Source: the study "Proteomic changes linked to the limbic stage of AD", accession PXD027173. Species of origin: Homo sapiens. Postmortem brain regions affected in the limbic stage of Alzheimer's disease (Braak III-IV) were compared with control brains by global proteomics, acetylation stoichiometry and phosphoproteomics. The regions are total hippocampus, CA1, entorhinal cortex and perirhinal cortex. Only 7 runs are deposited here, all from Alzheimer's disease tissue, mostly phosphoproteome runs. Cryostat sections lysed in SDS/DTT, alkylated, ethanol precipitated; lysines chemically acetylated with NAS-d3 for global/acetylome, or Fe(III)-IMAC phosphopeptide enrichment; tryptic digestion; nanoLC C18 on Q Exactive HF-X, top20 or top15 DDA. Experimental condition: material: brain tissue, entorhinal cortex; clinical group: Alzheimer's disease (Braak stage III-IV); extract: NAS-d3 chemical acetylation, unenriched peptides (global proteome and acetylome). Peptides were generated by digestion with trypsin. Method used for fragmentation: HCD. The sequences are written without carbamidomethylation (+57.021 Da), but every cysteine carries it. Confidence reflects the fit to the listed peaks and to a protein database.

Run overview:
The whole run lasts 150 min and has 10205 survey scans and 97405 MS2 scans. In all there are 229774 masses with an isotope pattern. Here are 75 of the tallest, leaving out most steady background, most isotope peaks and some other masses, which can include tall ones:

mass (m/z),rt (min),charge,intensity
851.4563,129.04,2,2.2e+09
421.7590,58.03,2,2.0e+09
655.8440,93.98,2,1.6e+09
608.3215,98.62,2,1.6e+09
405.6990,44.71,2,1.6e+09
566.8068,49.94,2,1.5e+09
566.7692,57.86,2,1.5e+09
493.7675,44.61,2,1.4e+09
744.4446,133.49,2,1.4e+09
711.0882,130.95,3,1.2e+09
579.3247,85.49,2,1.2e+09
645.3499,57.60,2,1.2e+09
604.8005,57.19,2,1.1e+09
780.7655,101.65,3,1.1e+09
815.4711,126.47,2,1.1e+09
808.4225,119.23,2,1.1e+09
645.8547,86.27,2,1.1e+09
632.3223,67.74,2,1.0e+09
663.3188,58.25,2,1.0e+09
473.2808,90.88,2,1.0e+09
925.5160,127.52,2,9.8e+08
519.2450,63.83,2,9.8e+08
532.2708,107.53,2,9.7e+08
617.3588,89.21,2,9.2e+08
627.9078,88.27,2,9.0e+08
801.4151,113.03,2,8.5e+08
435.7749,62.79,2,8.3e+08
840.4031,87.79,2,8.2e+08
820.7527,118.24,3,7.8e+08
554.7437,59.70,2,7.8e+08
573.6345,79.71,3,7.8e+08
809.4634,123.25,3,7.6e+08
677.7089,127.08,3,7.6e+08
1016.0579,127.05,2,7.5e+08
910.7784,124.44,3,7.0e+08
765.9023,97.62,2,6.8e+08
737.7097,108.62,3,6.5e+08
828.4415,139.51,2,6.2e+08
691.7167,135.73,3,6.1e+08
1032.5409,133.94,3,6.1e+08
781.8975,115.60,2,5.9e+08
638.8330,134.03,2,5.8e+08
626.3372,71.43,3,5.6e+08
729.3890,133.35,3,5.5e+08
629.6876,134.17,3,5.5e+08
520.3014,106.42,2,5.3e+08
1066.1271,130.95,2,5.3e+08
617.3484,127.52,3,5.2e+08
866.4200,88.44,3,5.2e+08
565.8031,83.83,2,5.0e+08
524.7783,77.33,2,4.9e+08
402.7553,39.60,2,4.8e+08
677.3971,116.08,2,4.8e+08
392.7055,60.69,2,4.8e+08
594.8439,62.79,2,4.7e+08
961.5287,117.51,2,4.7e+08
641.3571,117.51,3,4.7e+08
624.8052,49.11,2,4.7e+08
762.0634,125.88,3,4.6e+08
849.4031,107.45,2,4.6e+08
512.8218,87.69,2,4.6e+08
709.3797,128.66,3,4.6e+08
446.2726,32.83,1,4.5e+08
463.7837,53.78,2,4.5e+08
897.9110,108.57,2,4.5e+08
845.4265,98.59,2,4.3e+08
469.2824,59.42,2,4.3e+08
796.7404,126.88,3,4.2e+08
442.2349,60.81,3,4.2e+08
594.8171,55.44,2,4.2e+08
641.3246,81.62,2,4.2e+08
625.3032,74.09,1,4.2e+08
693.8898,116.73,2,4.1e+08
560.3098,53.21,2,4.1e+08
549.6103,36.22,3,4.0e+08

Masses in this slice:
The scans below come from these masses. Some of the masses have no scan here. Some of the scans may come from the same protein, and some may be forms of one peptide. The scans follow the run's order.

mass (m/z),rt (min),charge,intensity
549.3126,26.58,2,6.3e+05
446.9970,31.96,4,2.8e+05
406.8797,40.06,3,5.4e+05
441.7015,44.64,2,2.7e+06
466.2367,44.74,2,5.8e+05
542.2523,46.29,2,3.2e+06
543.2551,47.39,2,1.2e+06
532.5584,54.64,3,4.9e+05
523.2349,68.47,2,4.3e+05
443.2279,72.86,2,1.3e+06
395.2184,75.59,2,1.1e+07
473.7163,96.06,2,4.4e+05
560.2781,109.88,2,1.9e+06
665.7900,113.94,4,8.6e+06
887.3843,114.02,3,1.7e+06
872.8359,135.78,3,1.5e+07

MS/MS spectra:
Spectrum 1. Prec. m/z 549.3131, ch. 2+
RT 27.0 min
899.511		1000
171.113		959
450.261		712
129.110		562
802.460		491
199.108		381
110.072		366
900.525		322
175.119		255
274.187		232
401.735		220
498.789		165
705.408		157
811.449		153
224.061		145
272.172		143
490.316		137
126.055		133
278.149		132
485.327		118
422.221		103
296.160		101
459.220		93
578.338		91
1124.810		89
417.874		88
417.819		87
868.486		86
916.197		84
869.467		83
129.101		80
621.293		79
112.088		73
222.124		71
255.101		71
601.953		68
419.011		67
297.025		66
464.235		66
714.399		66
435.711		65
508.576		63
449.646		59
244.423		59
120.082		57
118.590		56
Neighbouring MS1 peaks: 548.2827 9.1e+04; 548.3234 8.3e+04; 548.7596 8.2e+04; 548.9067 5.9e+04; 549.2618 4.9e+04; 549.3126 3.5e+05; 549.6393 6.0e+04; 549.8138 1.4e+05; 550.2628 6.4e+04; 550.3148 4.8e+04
Likeliest peptide: unassigned

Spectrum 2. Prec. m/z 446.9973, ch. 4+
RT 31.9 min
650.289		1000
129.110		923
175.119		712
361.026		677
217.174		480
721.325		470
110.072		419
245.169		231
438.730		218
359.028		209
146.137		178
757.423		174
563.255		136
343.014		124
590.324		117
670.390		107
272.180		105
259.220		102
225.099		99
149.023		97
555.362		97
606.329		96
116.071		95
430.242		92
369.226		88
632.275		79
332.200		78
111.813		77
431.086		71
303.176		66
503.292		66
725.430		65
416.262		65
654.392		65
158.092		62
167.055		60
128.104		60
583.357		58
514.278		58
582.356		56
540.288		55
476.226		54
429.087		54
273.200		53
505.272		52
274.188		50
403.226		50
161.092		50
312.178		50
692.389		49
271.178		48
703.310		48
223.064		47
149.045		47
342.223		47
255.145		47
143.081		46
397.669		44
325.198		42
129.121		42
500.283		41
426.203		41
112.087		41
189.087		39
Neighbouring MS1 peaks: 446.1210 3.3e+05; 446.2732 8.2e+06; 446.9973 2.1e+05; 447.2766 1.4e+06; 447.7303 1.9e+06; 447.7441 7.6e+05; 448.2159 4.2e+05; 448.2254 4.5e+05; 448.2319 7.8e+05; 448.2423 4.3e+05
Likeliest peptide: RPAQPHRPSPASSLQR - strong, 90%
Source protein: SH3 and PX domain-containing protein 2A (SH3PXD2A, Q5TCZ1)
What each peak is:
y1+	175.119
y2+	303.176
y3+	416.262
y4+	503.292
y5+	590.324
b3+	325.198
b9++	514.278
y1-NH3+	158.092
b9-H2O++	505.272
imm H	110.072
imm R-NH3	112.087

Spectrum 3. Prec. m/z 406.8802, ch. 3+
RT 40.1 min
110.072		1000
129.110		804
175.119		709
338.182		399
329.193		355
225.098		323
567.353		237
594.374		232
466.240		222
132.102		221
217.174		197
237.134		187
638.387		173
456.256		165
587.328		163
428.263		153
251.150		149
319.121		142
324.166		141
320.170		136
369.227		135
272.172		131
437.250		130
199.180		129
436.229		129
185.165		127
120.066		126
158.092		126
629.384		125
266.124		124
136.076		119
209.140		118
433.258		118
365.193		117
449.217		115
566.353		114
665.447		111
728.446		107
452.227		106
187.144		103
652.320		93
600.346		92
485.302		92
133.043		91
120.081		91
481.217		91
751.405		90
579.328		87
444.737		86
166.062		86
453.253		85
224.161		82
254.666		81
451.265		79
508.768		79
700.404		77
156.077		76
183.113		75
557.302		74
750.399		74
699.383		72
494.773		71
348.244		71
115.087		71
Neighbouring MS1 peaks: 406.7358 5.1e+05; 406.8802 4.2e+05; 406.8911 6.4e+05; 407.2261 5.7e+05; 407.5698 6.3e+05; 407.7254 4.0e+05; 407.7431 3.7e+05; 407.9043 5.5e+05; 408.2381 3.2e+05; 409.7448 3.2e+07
Likeliest peptide: AGVHAPEEVGPR - very strong, 98%
Source protein: Vacuolar ATPase assembly protein VMA22 (VMA22, Q96NT0)
What each peak is:
y1+	175.119
y2+	272.172
y3+	329.193
y4+	428.263
y5+	557.302
b4+	365.193
b5+	436.229
y1-NH3+	158.092
imm H	110.072

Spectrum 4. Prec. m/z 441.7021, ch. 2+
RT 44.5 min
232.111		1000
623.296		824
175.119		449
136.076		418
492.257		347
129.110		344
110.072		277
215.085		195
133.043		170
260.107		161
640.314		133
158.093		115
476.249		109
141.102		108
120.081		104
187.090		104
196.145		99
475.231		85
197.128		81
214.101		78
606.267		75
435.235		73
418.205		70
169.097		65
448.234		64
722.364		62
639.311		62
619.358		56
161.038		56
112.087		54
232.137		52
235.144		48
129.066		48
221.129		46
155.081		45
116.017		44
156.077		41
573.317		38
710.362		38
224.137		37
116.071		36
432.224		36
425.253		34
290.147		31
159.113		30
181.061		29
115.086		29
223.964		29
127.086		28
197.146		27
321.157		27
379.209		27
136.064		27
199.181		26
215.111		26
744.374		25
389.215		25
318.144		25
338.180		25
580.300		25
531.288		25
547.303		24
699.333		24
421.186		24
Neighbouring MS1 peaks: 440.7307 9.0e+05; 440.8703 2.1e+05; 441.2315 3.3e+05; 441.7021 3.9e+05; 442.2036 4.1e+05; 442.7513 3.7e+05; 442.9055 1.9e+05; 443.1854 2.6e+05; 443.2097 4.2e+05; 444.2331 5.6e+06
Likeliest peptide: CVMGPYR - very strong, 99%
Source protein: Synaptic vesicle glycoprotein 2B (SV2B, Q7L1I2)
What each peak is:
y1+	175.119
y2+	338.180
y3+	435.235
y4+	492.257
y5+	623.296
y6+	722.364
b2+	260.107
y1-NH3+	158.093
y2-NH3+	321.157
y3-NH3+	418.205
y4-NH3+	475.231
y5-NH3+	606.267
a1+	133.043
a2+	232.111
int. GP-CO	127.086
int. GP	155.081
int. GPY	318.144
imm R-NH3	112.087
imm Y	136.076

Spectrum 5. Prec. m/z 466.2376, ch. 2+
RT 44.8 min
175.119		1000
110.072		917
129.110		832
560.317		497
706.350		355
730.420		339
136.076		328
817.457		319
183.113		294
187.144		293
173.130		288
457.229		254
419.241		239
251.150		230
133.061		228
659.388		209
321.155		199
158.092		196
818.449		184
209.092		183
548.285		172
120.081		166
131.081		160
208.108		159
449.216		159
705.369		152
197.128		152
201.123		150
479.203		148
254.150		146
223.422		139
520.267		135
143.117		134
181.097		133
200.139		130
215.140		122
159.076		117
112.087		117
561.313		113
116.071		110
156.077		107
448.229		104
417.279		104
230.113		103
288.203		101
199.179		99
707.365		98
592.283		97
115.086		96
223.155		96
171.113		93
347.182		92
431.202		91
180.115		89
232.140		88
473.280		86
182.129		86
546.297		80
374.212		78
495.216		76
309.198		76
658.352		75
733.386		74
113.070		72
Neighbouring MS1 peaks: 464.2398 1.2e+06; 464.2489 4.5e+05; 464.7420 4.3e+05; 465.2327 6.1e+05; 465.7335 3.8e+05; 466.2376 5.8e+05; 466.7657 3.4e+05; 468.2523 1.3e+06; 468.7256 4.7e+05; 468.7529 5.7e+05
Likeliest peptide: QPGTEMLR - strong, 85% / none of these - very weak, 15%
Source protein: Laminin subunit alpha-5 (LAMA5, O15230)
What each peak is:
y1+	175.119
y2+	288.203
y3+	419.241
y4+	548.285
y6+	706.350
y1-NH3+	158.092
b2-H2O+	208.108
b2-NH3+	209.092
b5-H2O+	495.216
parent-H2O++	457.229
imm R-NH3	112.087

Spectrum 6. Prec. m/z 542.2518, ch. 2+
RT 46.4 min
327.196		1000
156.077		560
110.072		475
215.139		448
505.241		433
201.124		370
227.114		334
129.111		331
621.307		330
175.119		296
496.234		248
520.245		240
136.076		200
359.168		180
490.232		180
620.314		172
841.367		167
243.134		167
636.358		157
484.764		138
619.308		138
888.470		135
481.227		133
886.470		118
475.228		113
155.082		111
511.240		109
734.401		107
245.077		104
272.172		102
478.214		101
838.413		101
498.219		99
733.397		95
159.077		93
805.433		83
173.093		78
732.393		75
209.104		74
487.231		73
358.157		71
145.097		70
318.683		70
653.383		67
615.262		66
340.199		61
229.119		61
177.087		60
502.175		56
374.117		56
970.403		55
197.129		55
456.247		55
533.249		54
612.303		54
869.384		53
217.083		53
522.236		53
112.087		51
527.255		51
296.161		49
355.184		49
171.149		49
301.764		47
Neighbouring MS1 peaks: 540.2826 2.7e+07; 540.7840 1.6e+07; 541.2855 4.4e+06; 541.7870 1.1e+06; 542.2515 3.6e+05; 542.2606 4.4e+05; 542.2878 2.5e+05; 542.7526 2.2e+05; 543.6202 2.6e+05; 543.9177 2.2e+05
Likeliest peptide: LEDEEQLAH - very strong, 99%
Source protein: Synaptic vesicle glycoprotein 2B (SV2B, Q7L1I2)
What each peak is:
y1+	156.077
y2+	227.114
y3+	340.199
y7+	841.367
y8+	970.403
b2+	243.134
b3+	358.157
y2-H2O+	209.104
a2+	215.139
parent-H2O++	533.249
int. EDE	374.117
int. DEEQ	502.175
imm H	110.072

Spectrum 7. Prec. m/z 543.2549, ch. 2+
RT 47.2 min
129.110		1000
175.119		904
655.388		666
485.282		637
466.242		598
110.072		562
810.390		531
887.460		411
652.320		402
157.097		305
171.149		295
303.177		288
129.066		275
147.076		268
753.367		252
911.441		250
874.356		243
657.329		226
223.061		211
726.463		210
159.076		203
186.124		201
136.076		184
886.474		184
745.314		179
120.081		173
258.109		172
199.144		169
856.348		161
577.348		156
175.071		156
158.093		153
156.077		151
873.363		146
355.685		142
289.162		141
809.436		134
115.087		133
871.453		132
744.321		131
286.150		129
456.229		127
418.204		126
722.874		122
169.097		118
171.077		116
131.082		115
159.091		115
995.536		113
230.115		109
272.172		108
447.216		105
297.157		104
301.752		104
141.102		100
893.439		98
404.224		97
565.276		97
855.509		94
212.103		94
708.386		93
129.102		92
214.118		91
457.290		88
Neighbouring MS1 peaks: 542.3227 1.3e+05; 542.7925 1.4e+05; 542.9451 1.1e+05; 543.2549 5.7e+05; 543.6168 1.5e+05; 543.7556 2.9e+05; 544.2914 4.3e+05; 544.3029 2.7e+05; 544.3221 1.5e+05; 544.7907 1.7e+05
Likeliest peptide: SSTGTWYQR - very strong, 99%
Source protein: Synaptic vesicle glycoprotein 2B (SV2B, Q7L1I2)
What each peak is:
y1+	175.119
y2+	303.177
y3+	466.242
y4+	652.320
y5+	753.367
y6+	810.390
y7+	911.441
b2+	175.071
y1-NH3+	158.093
y2-NH3+	286.150
y7-H2O++	447.216
b3-H2O+	258.109
a2+	147.076
imm Y	136.076
imm W	159.091

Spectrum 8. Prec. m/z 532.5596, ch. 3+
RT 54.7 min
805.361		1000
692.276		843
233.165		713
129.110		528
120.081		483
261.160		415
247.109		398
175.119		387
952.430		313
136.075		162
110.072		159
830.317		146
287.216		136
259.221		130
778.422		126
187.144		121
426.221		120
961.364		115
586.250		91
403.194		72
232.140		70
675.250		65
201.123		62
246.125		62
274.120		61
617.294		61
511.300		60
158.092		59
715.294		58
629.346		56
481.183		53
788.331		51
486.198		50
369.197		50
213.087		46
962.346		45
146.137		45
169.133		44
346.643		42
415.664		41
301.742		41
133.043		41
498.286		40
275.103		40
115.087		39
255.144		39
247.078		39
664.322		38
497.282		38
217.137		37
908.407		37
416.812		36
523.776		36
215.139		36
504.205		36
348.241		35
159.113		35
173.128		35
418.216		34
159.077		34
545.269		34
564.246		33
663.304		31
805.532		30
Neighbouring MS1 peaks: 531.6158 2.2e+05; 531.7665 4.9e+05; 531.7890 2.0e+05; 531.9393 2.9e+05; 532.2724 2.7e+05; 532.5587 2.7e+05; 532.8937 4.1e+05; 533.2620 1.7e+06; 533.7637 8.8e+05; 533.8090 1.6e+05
Likeliest peptide: QYETIMDECGHGR - very strong, 99%
Source protein: Synaptic vesicle glycoprotein 2B (SV2B, Q7L1I2)
What each peak is:
y1+	175.119
y2+	232.140
y3+	369.197
y4+	426.221
y5+	586.250
y6+	715.294
y7+	830.317
y7++	415.664
y8+	961.364
y8++	481.183
y1-NH3+	158.092
b2-H2O+	274.120
b2-NH3+	275.103
b4-H2O+	504.205
b5-H2O+	617.294
imm H	110.072
imm C(cam)	133.043
imm Y	136.075

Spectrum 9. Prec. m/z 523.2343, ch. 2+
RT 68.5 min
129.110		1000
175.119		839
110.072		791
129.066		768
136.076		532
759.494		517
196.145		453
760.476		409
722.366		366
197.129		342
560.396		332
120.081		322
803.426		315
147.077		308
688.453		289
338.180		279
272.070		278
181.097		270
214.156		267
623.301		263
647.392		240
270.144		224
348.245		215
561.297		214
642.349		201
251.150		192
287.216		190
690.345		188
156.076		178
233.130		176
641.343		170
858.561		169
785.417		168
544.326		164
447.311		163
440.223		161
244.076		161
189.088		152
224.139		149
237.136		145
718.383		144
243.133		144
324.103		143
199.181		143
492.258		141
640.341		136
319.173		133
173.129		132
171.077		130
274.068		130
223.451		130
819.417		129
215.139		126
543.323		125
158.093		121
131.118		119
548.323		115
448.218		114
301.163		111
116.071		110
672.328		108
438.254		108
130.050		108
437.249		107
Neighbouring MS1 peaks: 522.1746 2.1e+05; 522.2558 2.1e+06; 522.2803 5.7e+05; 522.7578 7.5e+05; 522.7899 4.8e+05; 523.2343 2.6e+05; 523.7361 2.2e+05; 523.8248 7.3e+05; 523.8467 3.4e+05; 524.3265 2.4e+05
Against scan 4, this peptide measures about 163.06 Da heavier. Shared peaks include scan 4's y1+, y2+, y4+, y5+ and y6+.
Likeliest peptide: YCVMGPYR - very strong, 98%
Source protein: Synaptic vesicle glycoprotein 2B (SV2B, Q7L1I2)
What each peak is:
y1+	175.119
y2+	338.180
y4+	492.258
y5+	623.301
y6+	722.366
b2+	324.103
y1-NH3+	158.093
imm Y	136.076

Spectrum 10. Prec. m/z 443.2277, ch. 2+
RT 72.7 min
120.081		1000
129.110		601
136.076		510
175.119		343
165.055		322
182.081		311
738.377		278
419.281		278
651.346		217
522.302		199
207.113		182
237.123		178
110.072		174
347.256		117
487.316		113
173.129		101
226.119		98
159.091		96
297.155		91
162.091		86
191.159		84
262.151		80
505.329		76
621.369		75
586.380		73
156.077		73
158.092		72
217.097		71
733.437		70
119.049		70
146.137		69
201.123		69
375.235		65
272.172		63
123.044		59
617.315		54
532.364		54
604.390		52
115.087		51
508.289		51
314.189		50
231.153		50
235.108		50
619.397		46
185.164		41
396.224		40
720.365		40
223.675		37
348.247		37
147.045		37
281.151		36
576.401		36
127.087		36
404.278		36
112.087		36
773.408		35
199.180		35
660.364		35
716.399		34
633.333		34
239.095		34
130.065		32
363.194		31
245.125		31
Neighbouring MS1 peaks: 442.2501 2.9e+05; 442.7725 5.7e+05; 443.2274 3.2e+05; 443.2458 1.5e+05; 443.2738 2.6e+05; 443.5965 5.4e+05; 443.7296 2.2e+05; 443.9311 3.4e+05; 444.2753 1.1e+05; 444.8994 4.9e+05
Likeliest peptide: FSEFLSR - very strong, 99%
Source protein: Synaptic vesicle glycoprotein 2B (SV2B, Q7L1I2)
What each peak is:
y1+	175.119
y2+	262.151
y3+	375.235
y4+	522.302
y5+	651.346
y6+	738.377
b2+	235.108
y1-NH3+	158.092
y2-NH3+	245.125
y5-H2O+	633.333
y6-H2O+	720.365
b2-H2O+	217.097
a2+	207.113
imm R-NH3	112.087
imm F	120.081

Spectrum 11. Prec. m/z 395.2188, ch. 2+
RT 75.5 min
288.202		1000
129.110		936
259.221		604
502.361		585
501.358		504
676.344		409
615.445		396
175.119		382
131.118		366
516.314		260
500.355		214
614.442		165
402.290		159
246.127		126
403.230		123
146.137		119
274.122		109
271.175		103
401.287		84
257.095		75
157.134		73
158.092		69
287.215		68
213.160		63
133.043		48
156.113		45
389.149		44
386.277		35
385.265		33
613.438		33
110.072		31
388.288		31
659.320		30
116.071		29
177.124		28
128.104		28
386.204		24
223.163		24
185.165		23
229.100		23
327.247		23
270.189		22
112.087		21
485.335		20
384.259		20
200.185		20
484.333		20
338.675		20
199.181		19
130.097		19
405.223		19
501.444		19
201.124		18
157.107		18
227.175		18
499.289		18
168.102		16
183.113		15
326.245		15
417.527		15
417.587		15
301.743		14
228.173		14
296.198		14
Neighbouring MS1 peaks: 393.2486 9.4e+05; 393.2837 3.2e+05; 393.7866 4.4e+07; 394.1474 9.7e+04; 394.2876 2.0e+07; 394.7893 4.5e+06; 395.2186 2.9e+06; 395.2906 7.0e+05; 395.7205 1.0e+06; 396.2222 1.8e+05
Likeliest peptide: MAALDLR - very weak, 35% / none of these - moderate, 65%
Source protein: Vacuolar ATPase assembly protein VMA22 (VMA22, Q96NT0), if the peptide is right
What each peak is:
y1+	175.119
y2+	288.202
y3+	403.230
y4+	516.314
b3+	274.122
y1-H2O+	157.107
y1-NH3+	158.092
y2-NH3+	271.175
y3-NH3+	386.204
y4-NH3+	499.289
a3+	246.127
imm R-NH3	112.087

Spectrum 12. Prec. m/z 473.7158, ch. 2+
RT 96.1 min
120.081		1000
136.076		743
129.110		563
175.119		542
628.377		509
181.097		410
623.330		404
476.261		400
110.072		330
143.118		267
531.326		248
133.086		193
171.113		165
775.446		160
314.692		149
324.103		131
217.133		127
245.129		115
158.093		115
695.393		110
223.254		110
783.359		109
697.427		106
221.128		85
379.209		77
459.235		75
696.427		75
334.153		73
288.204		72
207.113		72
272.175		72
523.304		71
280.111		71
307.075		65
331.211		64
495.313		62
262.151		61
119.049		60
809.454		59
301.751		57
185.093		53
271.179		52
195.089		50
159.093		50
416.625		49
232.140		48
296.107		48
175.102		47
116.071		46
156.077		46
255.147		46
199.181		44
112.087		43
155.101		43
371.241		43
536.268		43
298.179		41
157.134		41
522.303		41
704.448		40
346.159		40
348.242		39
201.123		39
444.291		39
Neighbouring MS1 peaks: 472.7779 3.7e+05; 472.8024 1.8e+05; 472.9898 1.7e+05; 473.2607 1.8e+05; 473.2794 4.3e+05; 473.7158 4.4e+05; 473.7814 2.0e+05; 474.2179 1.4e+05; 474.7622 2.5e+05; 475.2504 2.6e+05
Likeliest peptide: YCFPFGR - very strong, 99%
Source protein: Calcium-dependent secretion activator 1 (CADPS, Q9ULU8) (or a close relative)
What each peak is:
y1+	175.119
y2+	232.140
y3+	379.209
y4+	476.261
y5+	623.330
y6+	783.359
b2+	324.103
y1-NH3+	158.093
y4-NH3+	459.235
a2+	296.107
imm R-NH3	112.087
imm F	120.081
imm Y	136.076

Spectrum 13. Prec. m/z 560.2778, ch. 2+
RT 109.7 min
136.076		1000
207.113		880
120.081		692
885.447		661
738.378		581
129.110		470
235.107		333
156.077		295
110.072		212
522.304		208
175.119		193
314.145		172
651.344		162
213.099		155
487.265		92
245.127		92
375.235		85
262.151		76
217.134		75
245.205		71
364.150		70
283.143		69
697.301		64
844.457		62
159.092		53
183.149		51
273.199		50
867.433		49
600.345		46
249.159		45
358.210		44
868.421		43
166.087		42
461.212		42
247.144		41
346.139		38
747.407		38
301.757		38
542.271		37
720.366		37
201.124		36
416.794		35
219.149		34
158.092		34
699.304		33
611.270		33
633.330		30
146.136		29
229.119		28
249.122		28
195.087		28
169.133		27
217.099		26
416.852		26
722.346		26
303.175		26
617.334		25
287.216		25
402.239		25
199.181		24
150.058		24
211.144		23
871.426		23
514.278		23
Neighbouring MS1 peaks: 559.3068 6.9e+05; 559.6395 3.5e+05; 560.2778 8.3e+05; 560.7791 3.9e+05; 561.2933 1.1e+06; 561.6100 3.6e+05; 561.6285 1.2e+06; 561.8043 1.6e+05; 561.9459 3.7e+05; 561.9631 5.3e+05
Compared with scan 10, this peptide measures about 234.10 Da heavier. The peaks in common include that scan's y1+, y2+, y3+, y4+, y5+ and y6+.
Likeliest peptide: AYFSEFLSR - very strong, 99%
Source protein: Synaptic vesicle glycoprotein 2B (SV2B, Q7L1I2)
What each peak is:
y1+	175.119
y2+	262.151
y3+	375.235
y4+	522.304
y5+	651.344
y6+	738.378
y7+	885.447
b2+	235.107
y1-NH3+	158.092
y2-NH3+	245.127
y3-NH3+	358.210
y5-H2O+	633.330
y6-H2O+	720.366
y7-H2O+	867.433
y7-NH3+	868.421
b2-H2O+	217.099
a2+	207.113
int. LS	201.124
int. FSE-H2O	346.139
int. FSE	364.150
imm F	120.081
imm Y	136.076

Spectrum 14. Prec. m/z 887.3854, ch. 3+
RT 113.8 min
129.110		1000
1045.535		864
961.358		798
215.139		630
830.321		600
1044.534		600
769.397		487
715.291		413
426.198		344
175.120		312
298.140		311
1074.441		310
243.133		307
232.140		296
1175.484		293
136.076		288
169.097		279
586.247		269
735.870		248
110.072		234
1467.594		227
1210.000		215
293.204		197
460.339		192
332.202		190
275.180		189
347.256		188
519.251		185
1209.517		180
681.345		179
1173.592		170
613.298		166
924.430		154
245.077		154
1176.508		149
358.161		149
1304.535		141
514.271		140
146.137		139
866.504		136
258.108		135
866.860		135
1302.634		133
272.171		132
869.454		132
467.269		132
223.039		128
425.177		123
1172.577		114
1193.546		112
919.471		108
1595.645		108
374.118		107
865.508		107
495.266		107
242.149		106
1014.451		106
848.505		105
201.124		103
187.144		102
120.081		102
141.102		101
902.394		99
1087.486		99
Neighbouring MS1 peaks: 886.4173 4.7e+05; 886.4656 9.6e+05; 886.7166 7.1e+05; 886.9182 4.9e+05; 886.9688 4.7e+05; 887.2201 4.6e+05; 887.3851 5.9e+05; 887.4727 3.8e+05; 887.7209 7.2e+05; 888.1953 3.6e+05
Compared with scan 8, the neutral mass is about 1064.48 Da heavier. The peaks in common include that scan's y1+, y2+, y5+, y6+, y7+ and y8+.
Likeliest peptide: LEDEEQLAHQYETIMDECGHGR - very strong, 99%
Source protein: Synaptic vesicle glycoprotein 2B (SV2B, Q7L1I2)
What each peak is:
y1+	175.120
y2+	232.140
y5+	586.247
y6+	715.291
y7+	830.321
y8+	961.358
y9+	1074.441
y10+	1175.484
y11+	1304.535
y12+	1467.594
y13+	1595.645
y14++	866.860
y18++	1087.486
y20++	1209.517
b2+	243.133
b3+	358.161
b10+	1193.546
y17-NH3++	1014.451
b10-NH3+	1176.508
a2+	215.139
int. QL	242.149
int. ED	245.077
int. EQ	258.108
int. EDE	374.118
imm H	110.072
imm Y	136.076

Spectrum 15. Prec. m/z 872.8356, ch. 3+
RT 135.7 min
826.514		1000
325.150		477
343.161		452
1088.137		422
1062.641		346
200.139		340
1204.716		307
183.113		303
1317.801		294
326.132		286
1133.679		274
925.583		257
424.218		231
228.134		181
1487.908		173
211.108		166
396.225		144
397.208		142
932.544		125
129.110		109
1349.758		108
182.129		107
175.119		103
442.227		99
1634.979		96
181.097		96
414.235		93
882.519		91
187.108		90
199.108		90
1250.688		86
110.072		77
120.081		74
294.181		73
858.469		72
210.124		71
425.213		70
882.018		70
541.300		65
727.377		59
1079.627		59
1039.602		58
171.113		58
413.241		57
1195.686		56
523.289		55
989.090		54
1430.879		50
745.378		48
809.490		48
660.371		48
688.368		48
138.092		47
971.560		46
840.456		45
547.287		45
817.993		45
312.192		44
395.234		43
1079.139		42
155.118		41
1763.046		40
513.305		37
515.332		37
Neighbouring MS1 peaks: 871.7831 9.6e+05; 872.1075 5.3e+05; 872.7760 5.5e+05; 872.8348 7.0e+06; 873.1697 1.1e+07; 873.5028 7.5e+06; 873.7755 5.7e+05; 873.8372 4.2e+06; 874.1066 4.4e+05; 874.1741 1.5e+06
Likeliest peptide: QVDVPTLTGAFGILAAHVPTLQVLR - very strong, 99%
Source protein: ATP synthase F(1) complex subunit delta, mitochondrial (ATP5F1D, P30049)
What each peak is:
y1+	175.119
y4+	515.332
y7+	826.514
y8+	925.583
y9+	1062.641
y10+	1133.679
y11+	1204.716
y12+	1317.801
y13+	1430.879
y14+	1487.908
y15+	1634.979
y15++	817.993
y17+	1763.046
y17++	882.018
y18++	932.544
y19++	989.090
y20++	1039.602
y21++	1088.137
b2+	228.134
b3+	343.161
b4+	442.227
y7-NH3+	809.490
y21-H2O++	1079.139
y21-NH3++	1079.627
b2-H2O+	210.124
b2-NH3+	211.108
b3-H2O+	325.150
b3-NH3+	326.132
b4-H2O+	424.218
a2+	200.139
a4+	414.235
int. GI	171.113
int. PT-H2O	181.097
int. PT	199.108
int. PTL-H2O	294.181
int. PTL	312.192
int. PTLT	413.241
int. PTLTGA	541.300
imm H	110.072
imm F	120.081
y17++ 13C	882.519

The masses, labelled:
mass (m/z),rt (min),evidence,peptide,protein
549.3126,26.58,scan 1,unknown,-
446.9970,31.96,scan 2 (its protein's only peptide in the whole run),RPAQPHRPSPASSLQR,SH3PXD2A (rests on one peptide)
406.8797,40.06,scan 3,AGVHAPEEVGPR,VMA22
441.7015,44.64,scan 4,CVMGPYR,SV2B
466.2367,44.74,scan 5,QPGTEMLR,LAMA5
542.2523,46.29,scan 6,LEDEEQLAH,SV2B
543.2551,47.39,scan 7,SSTGTWYQR,SV2B
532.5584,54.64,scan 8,QYETIMDECGHGR,SV2B
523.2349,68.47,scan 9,YCVMGPYR,SV2B
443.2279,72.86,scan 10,FSEFLSR,SV2B
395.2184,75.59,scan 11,MAALDLR (only a guess),"VMA22, if the peptide is right"
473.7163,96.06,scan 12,YCFPFGR,CADPS (or a close relative)
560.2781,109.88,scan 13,AYFSEFLSR,SV2B
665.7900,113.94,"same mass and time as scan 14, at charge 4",LEDEEQLAHQYETIMDECGHGR,SV2B
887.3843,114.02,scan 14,LEDEEQLAHQYETIMDECGHGR,SV2B
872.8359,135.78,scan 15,QVDVPTLTGAFGILAAHVPTLQVLR,ATP5F1D

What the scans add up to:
- Scans 4, 6, 7, 8, 9, 10, 13 and 14: 8 peptides of Synaptic vesicle glycoprotein 2B (SV2B, Q7L1I2). These scans cover residues 85-106, 221-229, 354-362 and 380-387 of its 683 residues.